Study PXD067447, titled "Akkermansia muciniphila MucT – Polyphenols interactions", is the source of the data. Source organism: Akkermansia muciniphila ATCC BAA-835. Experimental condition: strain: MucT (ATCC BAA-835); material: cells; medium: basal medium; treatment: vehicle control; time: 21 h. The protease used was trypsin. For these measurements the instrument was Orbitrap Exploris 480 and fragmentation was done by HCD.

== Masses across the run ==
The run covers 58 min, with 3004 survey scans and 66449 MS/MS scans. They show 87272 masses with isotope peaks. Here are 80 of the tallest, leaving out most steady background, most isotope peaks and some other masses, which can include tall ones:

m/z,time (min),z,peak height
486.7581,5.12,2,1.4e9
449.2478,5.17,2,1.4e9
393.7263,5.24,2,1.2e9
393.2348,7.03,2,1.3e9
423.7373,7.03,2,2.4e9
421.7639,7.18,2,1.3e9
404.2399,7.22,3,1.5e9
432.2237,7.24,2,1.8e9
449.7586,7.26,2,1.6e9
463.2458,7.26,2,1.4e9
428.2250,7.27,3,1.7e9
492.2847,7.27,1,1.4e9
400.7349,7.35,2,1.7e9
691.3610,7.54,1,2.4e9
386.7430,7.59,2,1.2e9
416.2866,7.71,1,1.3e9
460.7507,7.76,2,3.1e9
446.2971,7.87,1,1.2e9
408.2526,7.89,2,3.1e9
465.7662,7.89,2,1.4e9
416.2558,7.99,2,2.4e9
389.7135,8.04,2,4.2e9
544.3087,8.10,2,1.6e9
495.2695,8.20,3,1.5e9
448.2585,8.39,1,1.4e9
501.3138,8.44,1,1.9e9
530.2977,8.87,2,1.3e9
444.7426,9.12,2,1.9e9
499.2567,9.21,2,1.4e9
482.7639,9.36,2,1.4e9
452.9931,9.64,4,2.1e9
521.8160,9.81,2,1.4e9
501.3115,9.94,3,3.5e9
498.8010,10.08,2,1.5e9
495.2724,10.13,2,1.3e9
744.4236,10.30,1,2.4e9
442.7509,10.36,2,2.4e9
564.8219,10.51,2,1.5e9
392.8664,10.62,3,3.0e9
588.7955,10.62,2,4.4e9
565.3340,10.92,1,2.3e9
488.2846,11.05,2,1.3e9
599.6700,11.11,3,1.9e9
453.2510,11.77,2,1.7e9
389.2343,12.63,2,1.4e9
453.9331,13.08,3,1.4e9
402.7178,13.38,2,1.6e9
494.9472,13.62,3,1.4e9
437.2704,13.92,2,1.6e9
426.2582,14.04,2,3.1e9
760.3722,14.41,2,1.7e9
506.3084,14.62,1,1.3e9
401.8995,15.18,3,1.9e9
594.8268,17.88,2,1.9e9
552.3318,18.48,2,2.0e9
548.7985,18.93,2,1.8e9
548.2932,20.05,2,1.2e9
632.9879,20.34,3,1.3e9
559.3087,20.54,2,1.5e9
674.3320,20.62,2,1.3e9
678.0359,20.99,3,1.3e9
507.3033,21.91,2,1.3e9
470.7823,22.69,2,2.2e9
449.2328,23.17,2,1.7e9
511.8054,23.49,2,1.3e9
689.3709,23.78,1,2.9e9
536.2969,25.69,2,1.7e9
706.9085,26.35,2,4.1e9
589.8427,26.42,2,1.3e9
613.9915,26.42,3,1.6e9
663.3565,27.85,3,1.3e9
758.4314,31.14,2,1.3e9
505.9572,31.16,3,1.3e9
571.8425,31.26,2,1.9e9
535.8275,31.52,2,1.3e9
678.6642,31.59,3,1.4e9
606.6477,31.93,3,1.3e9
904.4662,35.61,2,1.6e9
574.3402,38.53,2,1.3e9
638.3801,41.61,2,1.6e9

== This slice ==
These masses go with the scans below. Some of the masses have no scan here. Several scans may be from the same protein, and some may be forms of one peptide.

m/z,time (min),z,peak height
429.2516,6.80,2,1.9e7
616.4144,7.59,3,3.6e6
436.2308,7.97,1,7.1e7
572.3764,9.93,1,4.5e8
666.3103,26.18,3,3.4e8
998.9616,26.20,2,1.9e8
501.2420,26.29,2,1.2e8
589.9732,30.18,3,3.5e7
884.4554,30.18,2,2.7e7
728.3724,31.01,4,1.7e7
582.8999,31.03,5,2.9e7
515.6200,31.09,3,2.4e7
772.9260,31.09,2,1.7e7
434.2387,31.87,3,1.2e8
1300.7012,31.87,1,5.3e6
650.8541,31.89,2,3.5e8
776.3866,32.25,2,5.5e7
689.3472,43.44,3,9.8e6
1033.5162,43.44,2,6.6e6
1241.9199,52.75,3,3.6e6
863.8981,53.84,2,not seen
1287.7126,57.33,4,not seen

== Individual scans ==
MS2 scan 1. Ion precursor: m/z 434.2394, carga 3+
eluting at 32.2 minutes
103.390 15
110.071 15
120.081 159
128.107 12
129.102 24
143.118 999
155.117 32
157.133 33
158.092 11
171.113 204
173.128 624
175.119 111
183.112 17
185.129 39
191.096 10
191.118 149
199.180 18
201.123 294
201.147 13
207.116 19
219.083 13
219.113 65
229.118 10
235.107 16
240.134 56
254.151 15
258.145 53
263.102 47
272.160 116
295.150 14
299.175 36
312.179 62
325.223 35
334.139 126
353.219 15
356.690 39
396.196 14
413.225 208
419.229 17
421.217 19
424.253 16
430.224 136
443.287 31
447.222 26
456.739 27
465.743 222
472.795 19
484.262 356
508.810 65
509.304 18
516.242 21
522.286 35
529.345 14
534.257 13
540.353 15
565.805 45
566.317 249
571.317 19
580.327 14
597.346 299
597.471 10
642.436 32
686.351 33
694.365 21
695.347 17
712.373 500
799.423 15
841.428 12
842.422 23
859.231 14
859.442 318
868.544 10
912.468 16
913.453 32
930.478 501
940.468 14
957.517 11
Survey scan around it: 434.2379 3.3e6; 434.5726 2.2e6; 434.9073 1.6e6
Plausible peptides: {"GLSIAFDLATHR": "99%"}
Matched peaks: 143.12 -> a2, 173.13 -> int LS-CO, 930.48 -> y8, 712.37 -> y6, 484.26 -> y4, 859.44 -> y7, 597.35 -> y5, 201.12 -> int LS, 465.74 -> y8^2, 413.23 -> y3, 171.11 -> b2, 120.08 -> F immonium, 191.12 -> int AF-CO, 430.22 -> y7^2, 334.14 -> int AFD, 272.16 -> int SIA, 175.12 -> y1, 219.11 -> int AF, 312.18 -> y2, 240.13 -> b3-H2O, 258.15 -> b3, 263.10 -> int FD, 565.81 -> y10^2, 185.13 -> int IA, 356.69 -> y6^2, 299.18 -> y5^2, 522.29 -> y9^2, 686.35 -> b7-H2O, 157.13 -> int IA-CO, 913.45 -> y8-NH3, 456.74 -> y8-H2O^2, 447.22 -> int IAFD, 842.42 -> y7-NH3, 694.37 -> y6-H2O, 207.12 -> y3^2, 421.22 -> y7-H2O^2, 419.23 -> int SIAF, 695.35 -> y6-NH3, 183.11 -> int LS-H2O, 235.11 -> int FD-CO, 424.25 -> b5-H2O, 912.47 -> y8-H2O, 353.22 -> b4-H2O, 110.07 -> H immonium, 254.15 -> int SIA-H2O, 396.20 -> y3-NH3, 295.15 -> y2-NH3, 841.43 -> y7-H2O, 158.09 -> y1-NH3, 229.12 -> int DL

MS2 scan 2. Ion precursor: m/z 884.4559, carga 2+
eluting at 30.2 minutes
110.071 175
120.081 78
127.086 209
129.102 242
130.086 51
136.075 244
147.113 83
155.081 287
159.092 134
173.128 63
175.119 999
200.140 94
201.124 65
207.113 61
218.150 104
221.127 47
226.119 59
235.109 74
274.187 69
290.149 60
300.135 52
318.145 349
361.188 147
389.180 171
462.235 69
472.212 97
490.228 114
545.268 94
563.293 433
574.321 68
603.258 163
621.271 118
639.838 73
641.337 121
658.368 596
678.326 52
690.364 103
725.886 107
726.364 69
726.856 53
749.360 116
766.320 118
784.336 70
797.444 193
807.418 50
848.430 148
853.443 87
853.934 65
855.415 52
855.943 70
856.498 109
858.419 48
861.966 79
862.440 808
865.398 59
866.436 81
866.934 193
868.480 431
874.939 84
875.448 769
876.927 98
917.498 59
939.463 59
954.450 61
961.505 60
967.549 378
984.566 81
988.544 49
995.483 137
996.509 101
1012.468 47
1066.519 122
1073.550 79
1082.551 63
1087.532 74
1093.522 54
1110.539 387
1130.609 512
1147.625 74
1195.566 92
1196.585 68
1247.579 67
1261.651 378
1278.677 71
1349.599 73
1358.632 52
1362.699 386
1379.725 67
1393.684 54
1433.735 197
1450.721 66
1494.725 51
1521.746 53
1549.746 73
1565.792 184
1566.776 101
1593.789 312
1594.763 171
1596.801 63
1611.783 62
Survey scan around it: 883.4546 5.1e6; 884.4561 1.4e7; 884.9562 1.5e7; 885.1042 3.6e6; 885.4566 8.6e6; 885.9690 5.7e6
Plausible peptides: {"GPYATMYVARPWTVR": "99%"}
Matched peaks: 175.12 -> y1, 875.45 -> parent-H2O^2, 658.37 -> y5, 1130.61 -> y9-NH3, 868.48 -> y7-NH3, 1110.54 -> b10, 1362.70 -> y11-NH3, 967.55 -> y8-NH3, 1261.65 -> y10-NH3, 318.15 -> b3, 1593.79 -> b14, 155.08 -> b2, 136.08 -> Y immonium, 127.09 -> a2, 1433.74 -> y12-NH3, 797.44 -> y6-NH3, 1565.79 -> a14, 389.18 -> b4, 603.26 -> b6-H2O, 361.19 -> a4, 159.09 -> W immonium, 641.34 -> y5-NH3, 621.27 -> b6, 766.32 -> b7-H2O, 490.23 -> b5, 725.89 -> y12^2, 690.36 -> y11^2, 472.21 -> b5-H2O, 984.57 -> y8, 1147.63 -> y9, 639.84 -> y10^2, 1278.68 -> y10, 784.34 -> b7, 855.94 -> y14^2, 274.19 -> y2, 462.24 -> a5, 574.32 -> y9^2, 1379.73 -> y11, 201.12 -> int TV, 1596.80 -> y13-NH3, 1082.55 -> a10, 173.13 -> int TV-CO, 954.45 -> b9, 290.15 -> a3, 865.40 -> b8-H2O, 1093.52 -> b10-NH3, 1393.68 -> b12, 300.14 -> b3-H2O, 1494.73 -> b13, 807.42 -> y13^2
Likely also present: YASSYEAFVADPQYR (2+, m/z 883.90): 235.11 -> b2, 563.29 -> y4, 749.36 -> y6, 848.43 -> y7, 1195.57 -> y10, 1358.63 -> y11

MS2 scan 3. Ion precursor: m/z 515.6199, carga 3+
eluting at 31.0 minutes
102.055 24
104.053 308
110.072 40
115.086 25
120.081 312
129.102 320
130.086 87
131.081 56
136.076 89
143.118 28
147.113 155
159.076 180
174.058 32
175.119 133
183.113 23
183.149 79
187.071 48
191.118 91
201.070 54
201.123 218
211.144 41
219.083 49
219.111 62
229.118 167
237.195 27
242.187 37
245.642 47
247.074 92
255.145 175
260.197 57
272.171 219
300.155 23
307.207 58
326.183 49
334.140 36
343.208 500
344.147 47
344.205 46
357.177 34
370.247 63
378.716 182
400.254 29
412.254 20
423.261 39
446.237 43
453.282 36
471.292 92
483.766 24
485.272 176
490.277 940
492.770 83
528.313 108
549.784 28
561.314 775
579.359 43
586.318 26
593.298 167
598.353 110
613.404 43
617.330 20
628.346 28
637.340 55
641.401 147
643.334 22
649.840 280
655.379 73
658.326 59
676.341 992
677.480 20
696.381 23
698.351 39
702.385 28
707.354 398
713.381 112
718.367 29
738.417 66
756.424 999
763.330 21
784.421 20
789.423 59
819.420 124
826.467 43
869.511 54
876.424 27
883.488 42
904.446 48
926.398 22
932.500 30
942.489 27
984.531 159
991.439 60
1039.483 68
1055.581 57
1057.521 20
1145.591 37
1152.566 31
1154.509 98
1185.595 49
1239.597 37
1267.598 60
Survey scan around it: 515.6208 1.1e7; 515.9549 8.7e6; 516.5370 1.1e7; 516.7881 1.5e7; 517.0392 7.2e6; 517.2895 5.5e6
Plausible peptides: {"TGIKAGIDIDAFAPR": "99%"}
Matched peaks: 756.42 -> b8, 676.34 -> y6, 490.28 -> y4, 561.31 -> y5, 343.21 -> y3, 120.08 -> F immonium, 272.17 -> y2, 201.12 -> int ID-CO, 378.72 -> b8^2, 159.08 -> b2, 255.15 -> y2-NH3, 229.12 -> int ID, 984.53 -> b10, 641.40 -> b7, 175.12 -> y1, 528.31 -> b6, 471.29 -> b5, 191.12 -> int AF-CO, 492.77 -> b10^2, 738.42 -> b8-H2O, 370.25 -> int GIKA, 219.11 -> int AF, 789.42 -> y7, 658.33 -> y6-H2O, 1055.58 -> b11, 131.08 -> a2, 637.34 -> b13^2, 869.51 -> b9, 326.18 -> y3-NH3, 187.07 -> int DA, 904.45 -> y8, 245.64 -> y4^2, 344.15 -> int DID, 613.40 -> a7, 1145.59 -> y11, 242.19 -> int IK, 334.14 -> int DAF, 453.28 -> b5-H2O, 357.18 -> int AGID, 400.25 -> b4, 483.77 -> b10-H2O^2, 300.16 -> int IDA, 1057.52 -> y10-NH3

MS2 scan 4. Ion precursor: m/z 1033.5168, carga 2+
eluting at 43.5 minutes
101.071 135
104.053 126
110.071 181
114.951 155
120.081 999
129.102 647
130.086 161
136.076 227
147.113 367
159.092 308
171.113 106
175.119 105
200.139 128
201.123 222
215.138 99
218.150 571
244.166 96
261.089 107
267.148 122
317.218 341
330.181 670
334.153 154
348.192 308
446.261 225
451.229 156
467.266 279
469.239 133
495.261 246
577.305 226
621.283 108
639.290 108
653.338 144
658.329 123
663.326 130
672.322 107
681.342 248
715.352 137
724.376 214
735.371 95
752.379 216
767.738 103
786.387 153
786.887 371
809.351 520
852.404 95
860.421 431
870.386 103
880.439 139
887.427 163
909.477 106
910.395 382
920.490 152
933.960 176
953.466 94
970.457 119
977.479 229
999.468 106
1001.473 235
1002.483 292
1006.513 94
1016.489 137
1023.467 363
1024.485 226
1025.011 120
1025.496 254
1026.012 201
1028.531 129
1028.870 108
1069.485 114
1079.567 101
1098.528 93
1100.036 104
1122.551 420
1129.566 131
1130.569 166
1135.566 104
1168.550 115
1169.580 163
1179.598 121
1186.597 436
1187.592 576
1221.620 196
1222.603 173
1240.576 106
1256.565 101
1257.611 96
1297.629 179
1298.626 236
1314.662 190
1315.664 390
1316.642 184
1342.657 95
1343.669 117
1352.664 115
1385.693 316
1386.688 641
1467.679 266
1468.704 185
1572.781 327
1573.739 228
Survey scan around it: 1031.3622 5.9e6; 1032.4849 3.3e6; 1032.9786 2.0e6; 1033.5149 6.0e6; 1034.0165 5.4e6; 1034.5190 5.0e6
Plausible peptides: {"LSFFWAQGKNYFMEVAK": "99%"}
Matched peaks: 120.08 -> F immonium, 330.18 -> b3-H2O, 129.10 -> y1-H2O, 1187.59 -> y10+i, 218.15 -> y2, 1186.60 -> y10, 147.11 -> y1, 317.22 -> y3, 1385.69 -> y12, 348.19 -> b3, 159.09 -> W immonium, 1002.48 -> y8+i, 467.27 -> a4, 681.34 -> b5, 495.26 -> b4, 1298.63 -> y11-NH3+i, 1001.47 -> y8, 136.08 -> Y immonium, 577.31 -> y5, 446.26 -> y4, 201.12 -> b2, 752.38 -> b6, 724.38 -> y6, 1314.66 -> y11, 1297.63 -> y11-NH3, 1130.57 -> y9+i, 1169.58 -> y10-NH3, 887.43 -> y7, 130.09 -> y1-NH3, 786.39 -> y13^2, 880.44 -> b7, 101.07 -> Q immonium, 1129.57 -> y9, 663.33 -> b5-H2O, 200.14 -> y2-H2O, 104.05 -> M immonium, 1179.60 -> b10, 1025.01 -> parent-NH3^2, 1343.67 -> b11+i, 1342.66 -> b11

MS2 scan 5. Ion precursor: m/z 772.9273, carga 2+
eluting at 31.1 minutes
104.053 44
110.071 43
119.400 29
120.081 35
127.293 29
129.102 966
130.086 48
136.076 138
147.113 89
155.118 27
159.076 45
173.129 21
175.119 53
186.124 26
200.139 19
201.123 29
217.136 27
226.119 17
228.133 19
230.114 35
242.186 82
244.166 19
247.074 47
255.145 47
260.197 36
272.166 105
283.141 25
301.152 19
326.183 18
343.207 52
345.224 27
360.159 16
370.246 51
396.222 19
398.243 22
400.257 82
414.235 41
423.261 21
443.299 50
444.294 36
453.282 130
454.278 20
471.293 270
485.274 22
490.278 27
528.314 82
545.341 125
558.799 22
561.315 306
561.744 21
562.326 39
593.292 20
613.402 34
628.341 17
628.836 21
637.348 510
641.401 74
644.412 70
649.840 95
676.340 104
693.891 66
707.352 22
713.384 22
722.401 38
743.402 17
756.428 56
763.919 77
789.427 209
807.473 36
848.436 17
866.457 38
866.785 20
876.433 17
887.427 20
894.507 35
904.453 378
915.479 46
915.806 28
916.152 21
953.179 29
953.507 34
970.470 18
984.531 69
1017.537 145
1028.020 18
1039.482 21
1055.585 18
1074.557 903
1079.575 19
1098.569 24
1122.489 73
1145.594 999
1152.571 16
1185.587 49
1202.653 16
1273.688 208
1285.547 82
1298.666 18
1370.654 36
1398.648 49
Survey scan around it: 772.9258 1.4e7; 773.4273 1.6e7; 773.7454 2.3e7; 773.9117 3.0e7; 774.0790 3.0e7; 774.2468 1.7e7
Same neutral mass as scan 3, at another charge and at about the same time. Shared peaks include scan 3's y1, y3, y4, y5, y6, y7, y8 and y11.
Plausible peptides: {"TGIKAGIDIDAFAPR": "99%"}
Matched peaks: 1145.59 -> y11, 1074.56 -> y10, 637.35 -> b13^2, 904.45 -> y8, 561.32 -> y5, 471.29 -> b5, 789.43 -> y7, 1273.69 -> b13, 1017.54 -> y9, 453.28 -> b5-H2O, 676.34 -> y6, 242.19 -> int IK, 400.26 -> b4, 528.31 -> b6, 763.92 -> parent-H2O^2, 641.40 -> b7, 984.53 -> b10, 693.89 -> y13^2, 756.43 -> b8, 175.12 -> y1, 343.21 -> y3, 370.25 -> int GIKA, 443.30 -> a5, 255.15 -> y2-NH3, 159.08 -> b2, 722.40 -> y14^2, 120.08 -> F immonium, 613.40 -> a7, 490.28 -> y4, 628.84 -> b13-NH3^2, 887.43 -> y8-NH3, 200.14 -> int KA, 244.17 -> a3, 326.18 -> y3-NH3, 628.34 -> b13-H2O^2, 1202.65 -> b12

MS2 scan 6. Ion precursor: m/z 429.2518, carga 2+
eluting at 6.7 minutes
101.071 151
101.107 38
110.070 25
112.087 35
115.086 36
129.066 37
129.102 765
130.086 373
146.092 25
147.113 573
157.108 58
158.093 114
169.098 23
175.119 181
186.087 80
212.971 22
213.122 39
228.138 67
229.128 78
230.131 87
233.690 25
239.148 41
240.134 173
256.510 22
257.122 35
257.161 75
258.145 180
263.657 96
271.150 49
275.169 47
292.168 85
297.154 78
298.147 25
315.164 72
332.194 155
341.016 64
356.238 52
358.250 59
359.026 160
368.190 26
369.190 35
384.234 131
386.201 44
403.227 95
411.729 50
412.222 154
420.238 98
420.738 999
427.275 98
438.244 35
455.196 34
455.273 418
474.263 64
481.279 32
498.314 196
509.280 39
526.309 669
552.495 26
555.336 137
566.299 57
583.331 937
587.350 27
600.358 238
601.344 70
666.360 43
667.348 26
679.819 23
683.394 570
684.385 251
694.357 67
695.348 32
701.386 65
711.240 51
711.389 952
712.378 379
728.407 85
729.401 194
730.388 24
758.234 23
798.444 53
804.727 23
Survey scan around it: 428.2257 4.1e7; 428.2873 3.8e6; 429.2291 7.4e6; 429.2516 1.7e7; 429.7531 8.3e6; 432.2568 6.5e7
Plausible peptides: {"RNLAAGQK": "99%"}
Matched peaks: 420.74 -> parent-NH3^2, 711.39 -> b7, 583.33 -> b6, 129.10 -> y1-H2O, 526.31 -> b5, 147.11 -> y1, 683.39 -> a7, 455.27 -> b4, 130.09 -> y1-NH3, 498.31 -> a5, 258.15 -> y2-NH3, 332.19 -> y3, 101.07 -> Q immonium, 555.34 -> a6, 384.23 -> b3, 158.09 -> int GQ-CO, 420.24 -> parent-H2O^2, 427.28 -> a4, 263.66 -> b5^2, 403.23 -> y4, 292.17 -> b6^2, 186.09 -> int GQ, 257.16 -> y2-H2O, 315.16 -> y3-NH3, 694.36 -> b7-NH3, 228.14 -> b4^2, 701.39 -> y7, 474.26 -> y5, 566.30 -> b6-NH3, 356.24 -> a3, 271.15 -> b2, 275.17 -> y2, 386.20 -> y4-NH3, 509.28 -> b5-NH3, 101.11 -> K immonium, 129.07 -> int AG, 112.09 -> R-NH3 immonium, 257.12 -> int AGQ, 438.24 -> b4-NH3, 587.35 -> y6

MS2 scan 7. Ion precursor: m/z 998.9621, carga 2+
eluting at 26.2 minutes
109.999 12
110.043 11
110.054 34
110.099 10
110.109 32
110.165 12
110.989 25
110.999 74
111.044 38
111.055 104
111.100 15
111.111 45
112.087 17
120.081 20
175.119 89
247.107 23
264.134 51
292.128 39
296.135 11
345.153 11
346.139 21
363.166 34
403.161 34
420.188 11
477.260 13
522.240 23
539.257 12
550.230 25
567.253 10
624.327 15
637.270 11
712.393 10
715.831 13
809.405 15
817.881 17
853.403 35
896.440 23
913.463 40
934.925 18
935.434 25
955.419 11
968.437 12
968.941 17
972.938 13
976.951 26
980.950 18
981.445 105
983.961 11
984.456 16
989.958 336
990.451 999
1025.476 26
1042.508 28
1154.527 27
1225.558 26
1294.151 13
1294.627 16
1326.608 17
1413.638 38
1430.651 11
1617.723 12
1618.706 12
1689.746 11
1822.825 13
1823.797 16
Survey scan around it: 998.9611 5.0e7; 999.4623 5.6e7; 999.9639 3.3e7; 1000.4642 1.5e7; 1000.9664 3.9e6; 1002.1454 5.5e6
Plausible peptides: {"QYAGFSTAEESNAFYRR": "99%"}
Matched peaks: 990.45 -> parent-NH3^2, 989.96 -> parent-H2O^2, 175.12 -> y1, 264.13 -> a2, 913.46 -> y7, 292.13 -> b2, 1413.64 -> y12-NH3, 853.40 -> y15^2, 403.16 -> b4-NH3, 363.17 -> b3, 1042.51 -> y8, 1154.53 -> y9-NH3, 1025.48 -> y8-NH3, 1225.56 -> y10-NH3, 550.23 -> b5-NH3, 935.43 -> y16^2+i, 896.44 -> y7-NH3, 346.14 -> b3-NH3, 120.08 -> F immonium, 934.93 -> y16^2, 1326.61 -> y11-NH3, 817.88 -> y14^2, 112.09 -> R-NH3 immonium, 624.33 -> y4-NH3, 809.41 -> y6-NH3, 1822.83 -> b16, 715.83 -> y12^2, 477.26 -> y3-NH3, 1617.72 -> y14-NH3, 539.26 -> a5, 955.42 -> b9, 420.19 -> b4, 345.15 -> b3-H2O, 1430.65 -> y12, 637.27 -> b6-NH3, 567.25 -> b5, 712.39 -> y5

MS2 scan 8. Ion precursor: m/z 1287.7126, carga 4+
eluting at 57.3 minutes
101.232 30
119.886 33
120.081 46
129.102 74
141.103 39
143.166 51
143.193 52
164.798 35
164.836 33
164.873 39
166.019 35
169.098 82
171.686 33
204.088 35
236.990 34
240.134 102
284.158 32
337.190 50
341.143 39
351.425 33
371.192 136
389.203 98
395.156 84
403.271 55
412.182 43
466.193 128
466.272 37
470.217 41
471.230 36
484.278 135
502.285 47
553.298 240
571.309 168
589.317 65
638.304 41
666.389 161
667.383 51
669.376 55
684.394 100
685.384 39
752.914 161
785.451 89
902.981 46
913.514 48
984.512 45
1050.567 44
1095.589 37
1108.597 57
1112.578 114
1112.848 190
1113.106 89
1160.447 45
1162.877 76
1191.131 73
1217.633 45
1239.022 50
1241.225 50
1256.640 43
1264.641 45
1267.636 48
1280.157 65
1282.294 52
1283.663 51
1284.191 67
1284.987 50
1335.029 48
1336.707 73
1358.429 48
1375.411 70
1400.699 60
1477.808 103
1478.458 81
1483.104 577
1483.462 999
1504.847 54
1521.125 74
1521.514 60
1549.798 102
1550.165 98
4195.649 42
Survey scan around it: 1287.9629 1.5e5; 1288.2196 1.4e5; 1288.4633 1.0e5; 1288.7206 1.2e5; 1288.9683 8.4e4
Plausible peptides: unassigned

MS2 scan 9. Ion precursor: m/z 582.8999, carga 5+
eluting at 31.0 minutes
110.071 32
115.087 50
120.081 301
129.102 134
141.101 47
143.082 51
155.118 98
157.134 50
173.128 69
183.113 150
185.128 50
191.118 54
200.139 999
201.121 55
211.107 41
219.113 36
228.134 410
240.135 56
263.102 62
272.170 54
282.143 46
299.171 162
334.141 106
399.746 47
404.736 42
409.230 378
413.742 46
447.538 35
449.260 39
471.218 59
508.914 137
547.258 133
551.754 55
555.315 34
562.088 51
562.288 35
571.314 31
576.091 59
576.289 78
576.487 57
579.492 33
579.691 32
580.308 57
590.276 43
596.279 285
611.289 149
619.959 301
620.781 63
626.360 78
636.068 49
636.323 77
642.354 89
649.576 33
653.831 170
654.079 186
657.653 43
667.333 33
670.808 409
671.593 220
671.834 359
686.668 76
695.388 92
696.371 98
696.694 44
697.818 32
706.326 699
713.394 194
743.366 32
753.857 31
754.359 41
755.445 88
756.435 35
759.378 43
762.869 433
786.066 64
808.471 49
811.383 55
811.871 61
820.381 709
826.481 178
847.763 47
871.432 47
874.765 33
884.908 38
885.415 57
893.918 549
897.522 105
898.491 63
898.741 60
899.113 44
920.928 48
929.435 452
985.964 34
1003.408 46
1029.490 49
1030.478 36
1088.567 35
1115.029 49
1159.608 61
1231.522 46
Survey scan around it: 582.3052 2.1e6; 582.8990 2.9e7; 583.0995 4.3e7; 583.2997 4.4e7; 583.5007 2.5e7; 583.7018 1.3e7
Plausible peptides: {"NLAAGQKGLSIAFDLATHRGYDSDHPR": "99%"}
Matched peaks: 200.14 -> a2, 820.38 -> y14^2, 706.33 -> y12^2, 893.92 -> y15^2, 929.44 -> y16^2, 762.87 -> y13^2, 228.13 -> b2, 670.81 -> y11^2, 409.23 -> y3, 619.96 -> y16^3, 120.08 -> F immonium, 596.28 -> y15^3, 299.17 -> b3, 183.11 -> int LS-H2O, 611.29 -> y5, 508.91 -> y13^3, 547.26 -> y14^3, 334.14 -> int AFD, 686.67 -> y18^3, 173.13 -> int LS-CO, 786.07 -> y21^3, 263.10 -> int FD, 811.87 -> y14-NH3^2, 471.22 -> y12^3, 885.42 -> y15-H2O^2+i, 551.75 -> y9^2, 811.38 -> y14-H2O^2, 201.12 -> int LS, 272.17 -> y2, 191.12 -> int AF-CO, 143.08 -> int AA, 115.09 -> int AA-CO, 157.13 -> int LA-CO, 185.13 -> int LA, 1029.49 -> y18^2, 920.93 -> y16-NH3^2, 847.76 -> y23^3, 871.43 -> y24^3, 282.14 -> b3-NH3, 657.65 -> y17^3, 211.11 -> b2-NH3, 754.36 -> y13-NH3^2, 884.91 -> y15-H2O^2, 219.11 -> int AF, 447.54 -> y11^3, 579.49 -> parent-NH3^5, 579.69 -> parent-NH3^5+i, 697.82 -> y12-NH3^2, 110.07 -> H immonium, 743.37 -> y20^3, 753.86 -> y13-H2O^2

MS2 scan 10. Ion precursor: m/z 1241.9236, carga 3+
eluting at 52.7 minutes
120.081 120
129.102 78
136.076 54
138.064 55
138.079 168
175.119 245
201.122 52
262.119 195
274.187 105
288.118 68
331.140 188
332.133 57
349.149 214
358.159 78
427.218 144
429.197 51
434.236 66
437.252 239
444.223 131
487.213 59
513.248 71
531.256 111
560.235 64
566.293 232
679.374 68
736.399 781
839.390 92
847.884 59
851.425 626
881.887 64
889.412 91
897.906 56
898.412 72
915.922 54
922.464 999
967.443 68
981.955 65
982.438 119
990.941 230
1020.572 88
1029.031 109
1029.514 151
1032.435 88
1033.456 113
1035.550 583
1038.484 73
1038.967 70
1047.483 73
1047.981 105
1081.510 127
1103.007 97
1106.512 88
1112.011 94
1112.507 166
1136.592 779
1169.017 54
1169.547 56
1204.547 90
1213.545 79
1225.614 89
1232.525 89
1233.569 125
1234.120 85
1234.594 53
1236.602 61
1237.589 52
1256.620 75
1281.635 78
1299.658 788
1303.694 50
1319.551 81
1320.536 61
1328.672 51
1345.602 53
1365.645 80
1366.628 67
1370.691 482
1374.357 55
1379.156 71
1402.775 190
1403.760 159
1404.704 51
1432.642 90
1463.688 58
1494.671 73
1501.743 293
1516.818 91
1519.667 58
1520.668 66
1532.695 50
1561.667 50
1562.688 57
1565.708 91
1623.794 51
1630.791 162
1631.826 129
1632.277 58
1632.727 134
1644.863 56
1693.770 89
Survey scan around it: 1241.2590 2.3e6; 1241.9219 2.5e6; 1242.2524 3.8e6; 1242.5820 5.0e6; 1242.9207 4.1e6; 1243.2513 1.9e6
Plausible peptides: {"FNSISISGYHMQEAGATADLEMAYTLADGLEYVR": "90%"}
Matched peaks: 922.46 -> y8, 1299.66 -> y11, 736.40 -> y6, 1136.59 -> y10, 851.43 -> y7, 1035.55 -> y9, 1370.69 -> y12, 1501.74 -> y13, 175.12 -> y1, 437.25 -> y3, 566.29 -> y4, 990.94 -> b19^2, 349.15 -> b3, 262.12 -> b2, 331.14 -> b3-H2O, 1112.51 -> b21^2+i, 1630.79 -> y14, 444.22 -> b4-H2O, 120.08 -> F immonium, 982.44 -> b19-NH3^2, 531.26 -> b5-H2O, 1047.98 -> b20^2+i, 274.19 -> y2, 1103.01 -> b21-H2O^2, 1112.01 -> b21^2, 1565.71 -> b14, 1204.55 -> b23-NH3^2, 1693.77 -> b16, 1106.51 -> b10, 1365.65 -> b12, 358.16 -> int DLE, 1281.64 -> y11-H2O, 1047.48 -> b20^2, 1038.48 -> b20-H2O^2, 1494.67 -> b13, 898.41 -> b17^2+i, 1038.97 -> b20-NH3^2, 288.12 -> int TAD, 679.37 -> y5, 897.91 -> b17^2, 136.08 -> Y immonium, 1169.02 -> b22-NH3^2, 201.12 -> int SI, 429.20 -> int ADLE

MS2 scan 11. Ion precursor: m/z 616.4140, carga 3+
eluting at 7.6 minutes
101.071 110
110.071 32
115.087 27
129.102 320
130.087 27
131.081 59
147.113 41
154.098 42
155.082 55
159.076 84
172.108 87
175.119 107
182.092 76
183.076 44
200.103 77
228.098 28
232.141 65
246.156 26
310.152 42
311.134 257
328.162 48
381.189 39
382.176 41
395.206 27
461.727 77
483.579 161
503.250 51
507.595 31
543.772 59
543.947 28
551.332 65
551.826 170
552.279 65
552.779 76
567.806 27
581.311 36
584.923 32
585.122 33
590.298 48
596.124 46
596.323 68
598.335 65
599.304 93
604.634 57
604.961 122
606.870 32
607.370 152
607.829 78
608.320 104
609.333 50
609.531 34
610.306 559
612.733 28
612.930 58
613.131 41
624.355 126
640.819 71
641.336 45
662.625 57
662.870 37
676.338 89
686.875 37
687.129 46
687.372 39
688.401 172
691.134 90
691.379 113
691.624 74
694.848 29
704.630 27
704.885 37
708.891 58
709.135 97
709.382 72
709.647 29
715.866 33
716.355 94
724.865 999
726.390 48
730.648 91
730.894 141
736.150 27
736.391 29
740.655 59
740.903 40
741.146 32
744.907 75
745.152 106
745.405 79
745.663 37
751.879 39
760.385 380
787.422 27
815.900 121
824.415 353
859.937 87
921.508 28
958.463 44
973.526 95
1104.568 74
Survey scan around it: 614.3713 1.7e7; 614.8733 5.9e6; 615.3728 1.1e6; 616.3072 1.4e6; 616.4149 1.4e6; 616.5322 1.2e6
Plausible peptides: unknown

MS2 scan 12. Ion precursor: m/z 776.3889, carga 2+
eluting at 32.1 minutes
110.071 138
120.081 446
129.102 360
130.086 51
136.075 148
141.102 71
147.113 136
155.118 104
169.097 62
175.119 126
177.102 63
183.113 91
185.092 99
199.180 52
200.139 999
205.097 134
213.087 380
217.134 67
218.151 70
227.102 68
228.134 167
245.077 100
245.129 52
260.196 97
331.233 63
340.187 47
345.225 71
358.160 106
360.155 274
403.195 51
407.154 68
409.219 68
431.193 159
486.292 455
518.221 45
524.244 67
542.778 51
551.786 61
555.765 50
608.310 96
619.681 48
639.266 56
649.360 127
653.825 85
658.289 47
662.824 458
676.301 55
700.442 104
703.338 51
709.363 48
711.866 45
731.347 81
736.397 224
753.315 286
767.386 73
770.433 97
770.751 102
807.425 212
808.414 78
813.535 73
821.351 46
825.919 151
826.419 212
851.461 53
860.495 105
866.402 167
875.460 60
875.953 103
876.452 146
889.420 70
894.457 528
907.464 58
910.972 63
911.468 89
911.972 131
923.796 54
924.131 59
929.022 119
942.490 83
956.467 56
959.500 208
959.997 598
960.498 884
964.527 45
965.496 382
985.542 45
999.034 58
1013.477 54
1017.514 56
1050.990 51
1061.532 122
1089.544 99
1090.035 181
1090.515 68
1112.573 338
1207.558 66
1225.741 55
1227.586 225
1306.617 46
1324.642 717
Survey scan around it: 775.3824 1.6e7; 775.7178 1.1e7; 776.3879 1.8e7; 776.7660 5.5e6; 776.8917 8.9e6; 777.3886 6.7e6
Plausible peptides: {"NIPDFASASYPEIK": "99%"}
Matched peaks: 200.14 -> a2, 1324.64 -> y12, 894.46 -> y8, 662.82 -> y12^2, 486.29 -> y4, 120.08 -> F immonium, 965.50 -> y9, 213.09 -> int PD, 129.10 -> y1-H2O, 1112.57 -> y10, 360.16 -> int PDF, 1227.59 -> y11, 736.40 -> y6, 807.43 -> y7, 228.13 -> b2, 431.19 -> int PDFA, 136.08 -> Y immonium, 876.45 -> y8-H2O, 147.11 -> y1, 649.36 -> y5, 185.09 -> int PD-CO, 260.20 -> y2, 653.83 -> y12-H2O^2, 767.39 -> parent-H2O^2, 227.10 -> int PE, 130.09 -> y1-NH3, 340.19 -> int PEI, 1306.62 -> y12-H2O, 518.22 -> int PDFAS

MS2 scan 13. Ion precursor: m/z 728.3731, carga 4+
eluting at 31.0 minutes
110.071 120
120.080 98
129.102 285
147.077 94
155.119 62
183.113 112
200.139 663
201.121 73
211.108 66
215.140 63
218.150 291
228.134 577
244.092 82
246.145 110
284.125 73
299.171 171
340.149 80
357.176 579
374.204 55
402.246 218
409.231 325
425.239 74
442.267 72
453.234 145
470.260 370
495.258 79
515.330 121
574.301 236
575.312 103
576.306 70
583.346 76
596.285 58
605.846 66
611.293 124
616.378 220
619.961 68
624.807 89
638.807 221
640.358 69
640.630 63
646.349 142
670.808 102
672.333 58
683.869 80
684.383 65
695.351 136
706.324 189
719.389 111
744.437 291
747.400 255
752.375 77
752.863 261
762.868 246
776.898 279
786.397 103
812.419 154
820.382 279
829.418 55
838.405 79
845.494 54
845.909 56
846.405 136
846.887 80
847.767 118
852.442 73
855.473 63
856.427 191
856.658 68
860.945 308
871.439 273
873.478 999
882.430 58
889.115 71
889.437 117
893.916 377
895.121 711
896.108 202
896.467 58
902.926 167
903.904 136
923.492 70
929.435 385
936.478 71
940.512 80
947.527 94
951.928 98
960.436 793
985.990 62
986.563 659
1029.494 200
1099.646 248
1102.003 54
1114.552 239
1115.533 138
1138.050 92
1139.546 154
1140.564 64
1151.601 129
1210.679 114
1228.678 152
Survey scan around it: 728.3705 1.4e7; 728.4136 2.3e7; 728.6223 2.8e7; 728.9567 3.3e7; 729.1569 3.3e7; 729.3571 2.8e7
Same neutral mass as scan 9, at another charge and at about the same time. The peaks in common include that scan's y14^2, y15^2, y15^3, y16^2, y16^3, y18^2, y23^3 and y24^3.
Plausible peptides: {"NLAAGQKGLSIAFDLATHRGYDSDHPR": "99%"}
Matched peaks: 895.12 -> y25^3, 200.14 -> a2, 228.13 -> b2, 929.44 -> y16^2, 893.92 -> y15^2, 409.23 -> y3, 820.38 -> y14^2, 871.44 -> y24^3, 762.87 -> y13^2, 1114.55 -> y20^2, 1029.49 -> y18^2, 706.32 -> y12^2, 299.17 -> b3, 611.29 -> y5, 110.07 -> H immonium, 847.77 -> y23^3, 670.81 -> y11^2, 120.08 -> F immonium, 940.51 -> b10, 923.49 -> b10-NH3, 619.96 -> y16^3, 211.11 -> b2-NH3, 985.99 -> y17^2, 596.29 -> y15^3, 896.47 -> b18-NH3^2
Likely also present: LNELIEQTIRVQ (2+, m/z 728.41): 147.08 -> y1, 246.15 -> y2, 357.18 -> b3, 402.25 -> y3, 470.26 -> b4, 515.33 -> y4, 583.35 -> b5, 616.38 -> y5, 744.44 -> y6, 873.48 -> y7, 986.56 -> y8, 1099.65 -> y9, 1210.68 -> b10

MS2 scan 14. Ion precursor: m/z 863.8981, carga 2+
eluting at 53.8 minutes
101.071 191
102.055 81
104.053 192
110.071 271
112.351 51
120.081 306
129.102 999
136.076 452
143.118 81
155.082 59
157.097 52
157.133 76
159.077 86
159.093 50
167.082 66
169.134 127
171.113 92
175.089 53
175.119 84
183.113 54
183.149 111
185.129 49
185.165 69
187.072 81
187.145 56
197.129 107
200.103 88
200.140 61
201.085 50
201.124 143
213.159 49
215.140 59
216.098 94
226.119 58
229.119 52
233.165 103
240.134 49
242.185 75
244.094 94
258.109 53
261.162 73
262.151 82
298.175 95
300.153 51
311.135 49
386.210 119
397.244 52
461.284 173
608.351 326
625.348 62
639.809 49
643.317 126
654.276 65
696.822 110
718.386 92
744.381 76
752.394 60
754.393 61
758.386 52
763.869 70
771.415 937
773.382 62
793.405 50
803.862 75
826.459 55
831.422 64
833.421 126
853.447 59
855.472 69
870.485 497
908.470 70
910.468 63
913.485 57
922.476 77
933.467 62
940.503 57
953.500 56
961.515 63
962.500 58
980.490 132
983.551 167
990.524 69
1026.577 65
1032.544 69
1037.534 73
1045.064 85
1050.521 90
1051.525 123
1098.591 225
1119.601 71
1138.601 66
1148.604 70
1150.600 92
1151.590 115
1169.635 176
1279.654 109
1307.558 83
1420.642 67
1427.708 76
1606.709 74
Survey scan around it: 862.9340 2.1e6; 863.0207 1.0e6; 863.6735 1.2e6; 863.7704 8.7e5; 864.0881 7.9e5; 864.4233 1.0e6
Plausible peptides: no reliable match

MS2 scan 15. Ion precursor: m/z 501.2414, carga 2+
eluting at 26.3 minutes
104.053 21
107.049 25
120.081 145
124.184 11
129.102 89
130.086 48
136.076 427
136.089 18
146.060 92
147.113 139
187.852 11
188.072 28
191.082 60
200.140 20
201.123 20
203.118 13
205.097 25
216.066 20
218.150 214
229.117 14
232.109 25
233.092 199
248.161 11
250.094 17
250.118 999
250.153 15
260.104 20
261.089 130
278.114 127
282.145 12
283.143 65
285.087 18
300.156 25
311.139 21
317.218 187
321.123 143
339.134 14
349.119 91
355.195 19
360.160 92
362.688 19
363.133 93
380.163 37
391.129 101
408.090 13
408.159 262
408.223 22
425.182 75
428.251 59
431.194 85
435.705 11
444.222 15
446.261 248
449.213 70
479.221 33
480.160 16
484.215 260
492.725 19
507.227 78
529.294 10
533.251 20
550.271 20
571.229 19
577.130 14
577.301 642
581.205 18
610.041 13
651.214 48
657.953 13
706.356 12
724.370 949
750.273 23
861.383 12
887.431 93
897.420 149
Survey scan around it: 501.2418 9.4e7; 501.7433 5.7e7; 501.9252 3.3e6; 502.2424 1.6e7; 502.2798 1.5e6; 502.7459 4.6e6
Against scan 4, the neutral mass is about 1064.55 Da lighter. Shared peaks include that scan's y1, y2, y3, y4, y5, y6 and y7. Moved by the same mass: that scan's b11 to 278.11 (b2 here).
Plausible peptides: {"NYFMEVAK": "99%"}
Matched peaks: 250.12 -> a2, 724.37 -> y6, 577.30 -> y5, 136.08 -> Y immonium, 408.16 -> b3-NH3, 446.26 -> y4, 218.15 -> y2, 317.22 -> y3, 120.08 -> F immonium, 147.11 -> y1, 261.09 -> b2-NH3, 278.11 -> b2, 887.43 -> y7, 360.16 -> int MEV, 129.10 -> y1-H2O, 431.19 -> int MEVA, 507.23 -> int FMEV, 425.18 -> b3, 283.14 -> int YF-CO, 428.25 -> y4-H2O, 130.09 -> y1-NH3, 300.16 -> int EVA, 104.05 -> M immonium, 311.14 -> int YF, 201.12 -> y2-NH3, 260.10 -> b2-H2O, 200.14 -> y2-H2O, 362.69 -> y6^2, 492.73 -> parent-NH3^2, 444.22 -> y7^2, 229.12 -> int EV, 282.15 -> int EVA-H2O, 706.36 -> y6-H2O, 435.71 -> y7-NH3^2

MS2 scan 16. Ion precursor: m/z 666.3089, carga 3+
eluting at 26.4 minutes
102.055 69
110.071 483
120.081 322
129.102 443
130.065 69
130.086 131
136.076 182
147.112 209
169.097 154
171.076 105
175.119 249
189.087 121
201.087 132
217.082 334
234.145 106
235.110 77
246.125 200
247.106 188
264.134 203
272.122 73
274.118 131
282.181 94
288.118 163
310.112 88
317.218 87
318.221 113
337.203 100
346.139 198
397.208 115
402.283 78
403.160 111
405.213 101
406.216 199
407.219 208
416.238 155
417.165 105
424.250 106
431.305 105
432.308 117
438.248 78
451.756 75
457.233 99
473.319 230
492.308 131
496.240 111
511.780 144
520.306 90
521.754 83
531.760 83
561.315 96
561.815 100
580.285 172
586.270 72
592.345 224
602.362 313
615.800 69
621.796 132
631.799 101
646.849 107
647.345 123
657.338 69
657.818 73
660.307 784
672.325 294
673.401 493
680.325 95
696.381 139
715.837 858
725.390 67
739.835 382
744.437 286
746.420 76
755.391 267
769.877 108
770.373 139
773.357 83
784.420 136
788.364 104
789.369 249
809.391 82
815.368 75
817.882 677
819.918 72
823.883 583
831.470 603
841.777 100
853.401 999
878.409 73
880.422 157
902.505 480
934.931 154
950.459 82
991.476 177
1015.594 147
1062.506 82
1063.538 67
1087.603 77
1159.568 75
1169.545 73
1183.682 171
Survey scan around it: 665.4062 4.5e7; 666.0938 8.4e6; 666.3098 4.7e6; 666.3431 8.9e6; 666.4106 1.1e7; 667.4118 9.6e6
The same neutral mass as scan 7, in a different charge state and at about the same time. Recurring here: that scan's y1, y12^2, y14^2, y15^2 and y16^2.
Plausible peptides: {"QYAGFSTAEESNAFYRR": "99%"}
Matched peaks: 853.40 -> y15^2, 715.84 -> y12^2, 660.31 -> parent-H2O^3, 817.88 -> y14^2, 120.08 -> F immonium, 672.33 -> y11^2, 175.12 -> y1, 789.37 -> y13^2, 264.13 -> a2, 346.14 -> b3-NH3, 136.08 -> Y immonium, 934.93 -> y16^2, 621.80 -> y10^2, 274.12 -> b2-H2O, 403.16 -> b4-NH3, 457.23 -> y7^2, 521.75 -> y8^2, 102.06 -> E immonium
Likely also present: TDAEAPHRPSTWEPALASAAEAVKR (4+, m/z 666.09): 217.08 -> b2, 288.12 -> b3, 402.28 -> y3, 473.32 -> y4, 602.36 -> y5, 673.40 -> y6, 744.44 -> y7, 831.47 -> y8, 878.41 -> b8, 902.51 -> y9, 1015.59 -> y10, 1183.68 -> y12

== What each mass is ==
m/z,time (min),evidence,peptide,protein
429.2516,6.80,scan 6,RNLAAGQK,methylmalonyl-CoA mutase (B2UNS8)
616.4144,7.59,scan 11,unknown,-
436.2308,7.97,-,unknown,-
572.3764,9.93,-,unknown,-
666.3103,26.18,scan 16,QYAGFSTAEESNAFYRR,methylmalonyl-CoA mutase (B2UNS8)
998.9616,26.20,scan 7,QYAGFSTAEESNAFYRR,methylmalonyl-CoA mutase (B2UNS8)
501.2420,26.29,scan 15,NYFMEVAK,methylmalonyl-CoA mutase (B2UNS8)
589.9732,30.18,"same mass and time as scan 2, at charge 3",GPYATMYVARPWTVR,methylmalonyl-CoA mutase (B2UNS8)
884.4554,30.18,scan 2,GPYATMYVARPWTVR,methylmalonyl-CoA mutase (B2UNS8)
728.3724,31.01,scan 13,NLAAGQKGLSIAFDLATHRGYDSDHPR,methylmalonyl-CoA mutase (B2UNS8)
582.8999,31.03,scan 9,NLAAGQKGLSIAFDLATHRGYDSDHPR,methylmalonyl-CoA mutase (B2UNS8)
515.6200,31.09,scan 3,TGIKAGIDIDAFAPR,methylmalonyl-CoA mutase (B2UNS8)
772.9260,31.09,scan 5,TGIKAGIDIDAFAPR,methylmalonyl-CoA mutase (B2UNS8)
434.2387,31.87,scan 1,GLSIAFDLATHR,methylmalonyl-CoA mutase (B2UNS8)
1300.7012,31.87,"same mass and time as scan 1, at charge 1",GLSIAFDLATHR,methylmalonyl-CoA mutase (B2UNS8)
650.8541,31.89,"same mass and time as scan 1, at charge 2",GLSIAFDLATHR,methylmalonyl-CoA mutase (B2UNS8)
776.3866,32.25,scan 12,NIPDFASASYPEIK,methylmalonyl-CoA mutase (B2UNS8)
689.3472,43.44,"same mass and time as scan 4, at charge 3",LSFFWAQGKNYFMEVAK,methylmalonyl-CoA mutase (B2UNS8)
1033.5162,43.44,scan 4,LSFFWAQGKNYFMEVAK,methylmalonyl-CoA mutase (B2UNS8)
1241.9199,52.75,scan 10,FNSISISGYHMQEAGATADLEMAYTLADGLEYVR,methylmalonyl-CoA mutase (B2UNS8)
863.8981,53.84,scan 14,unknown,-
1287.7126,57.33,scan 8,unknown,-

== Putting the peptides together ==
- Scans 1, 2, 3, 4, 5, 6, 7, 9, 10, 12, 13, 15 and 16: 10 peptides of methylmalonyl-CoA mutase (Amuc_1983, B2UNS8). These scans cover residues 3-16, 64-122 and 226-291 of its 714 residues.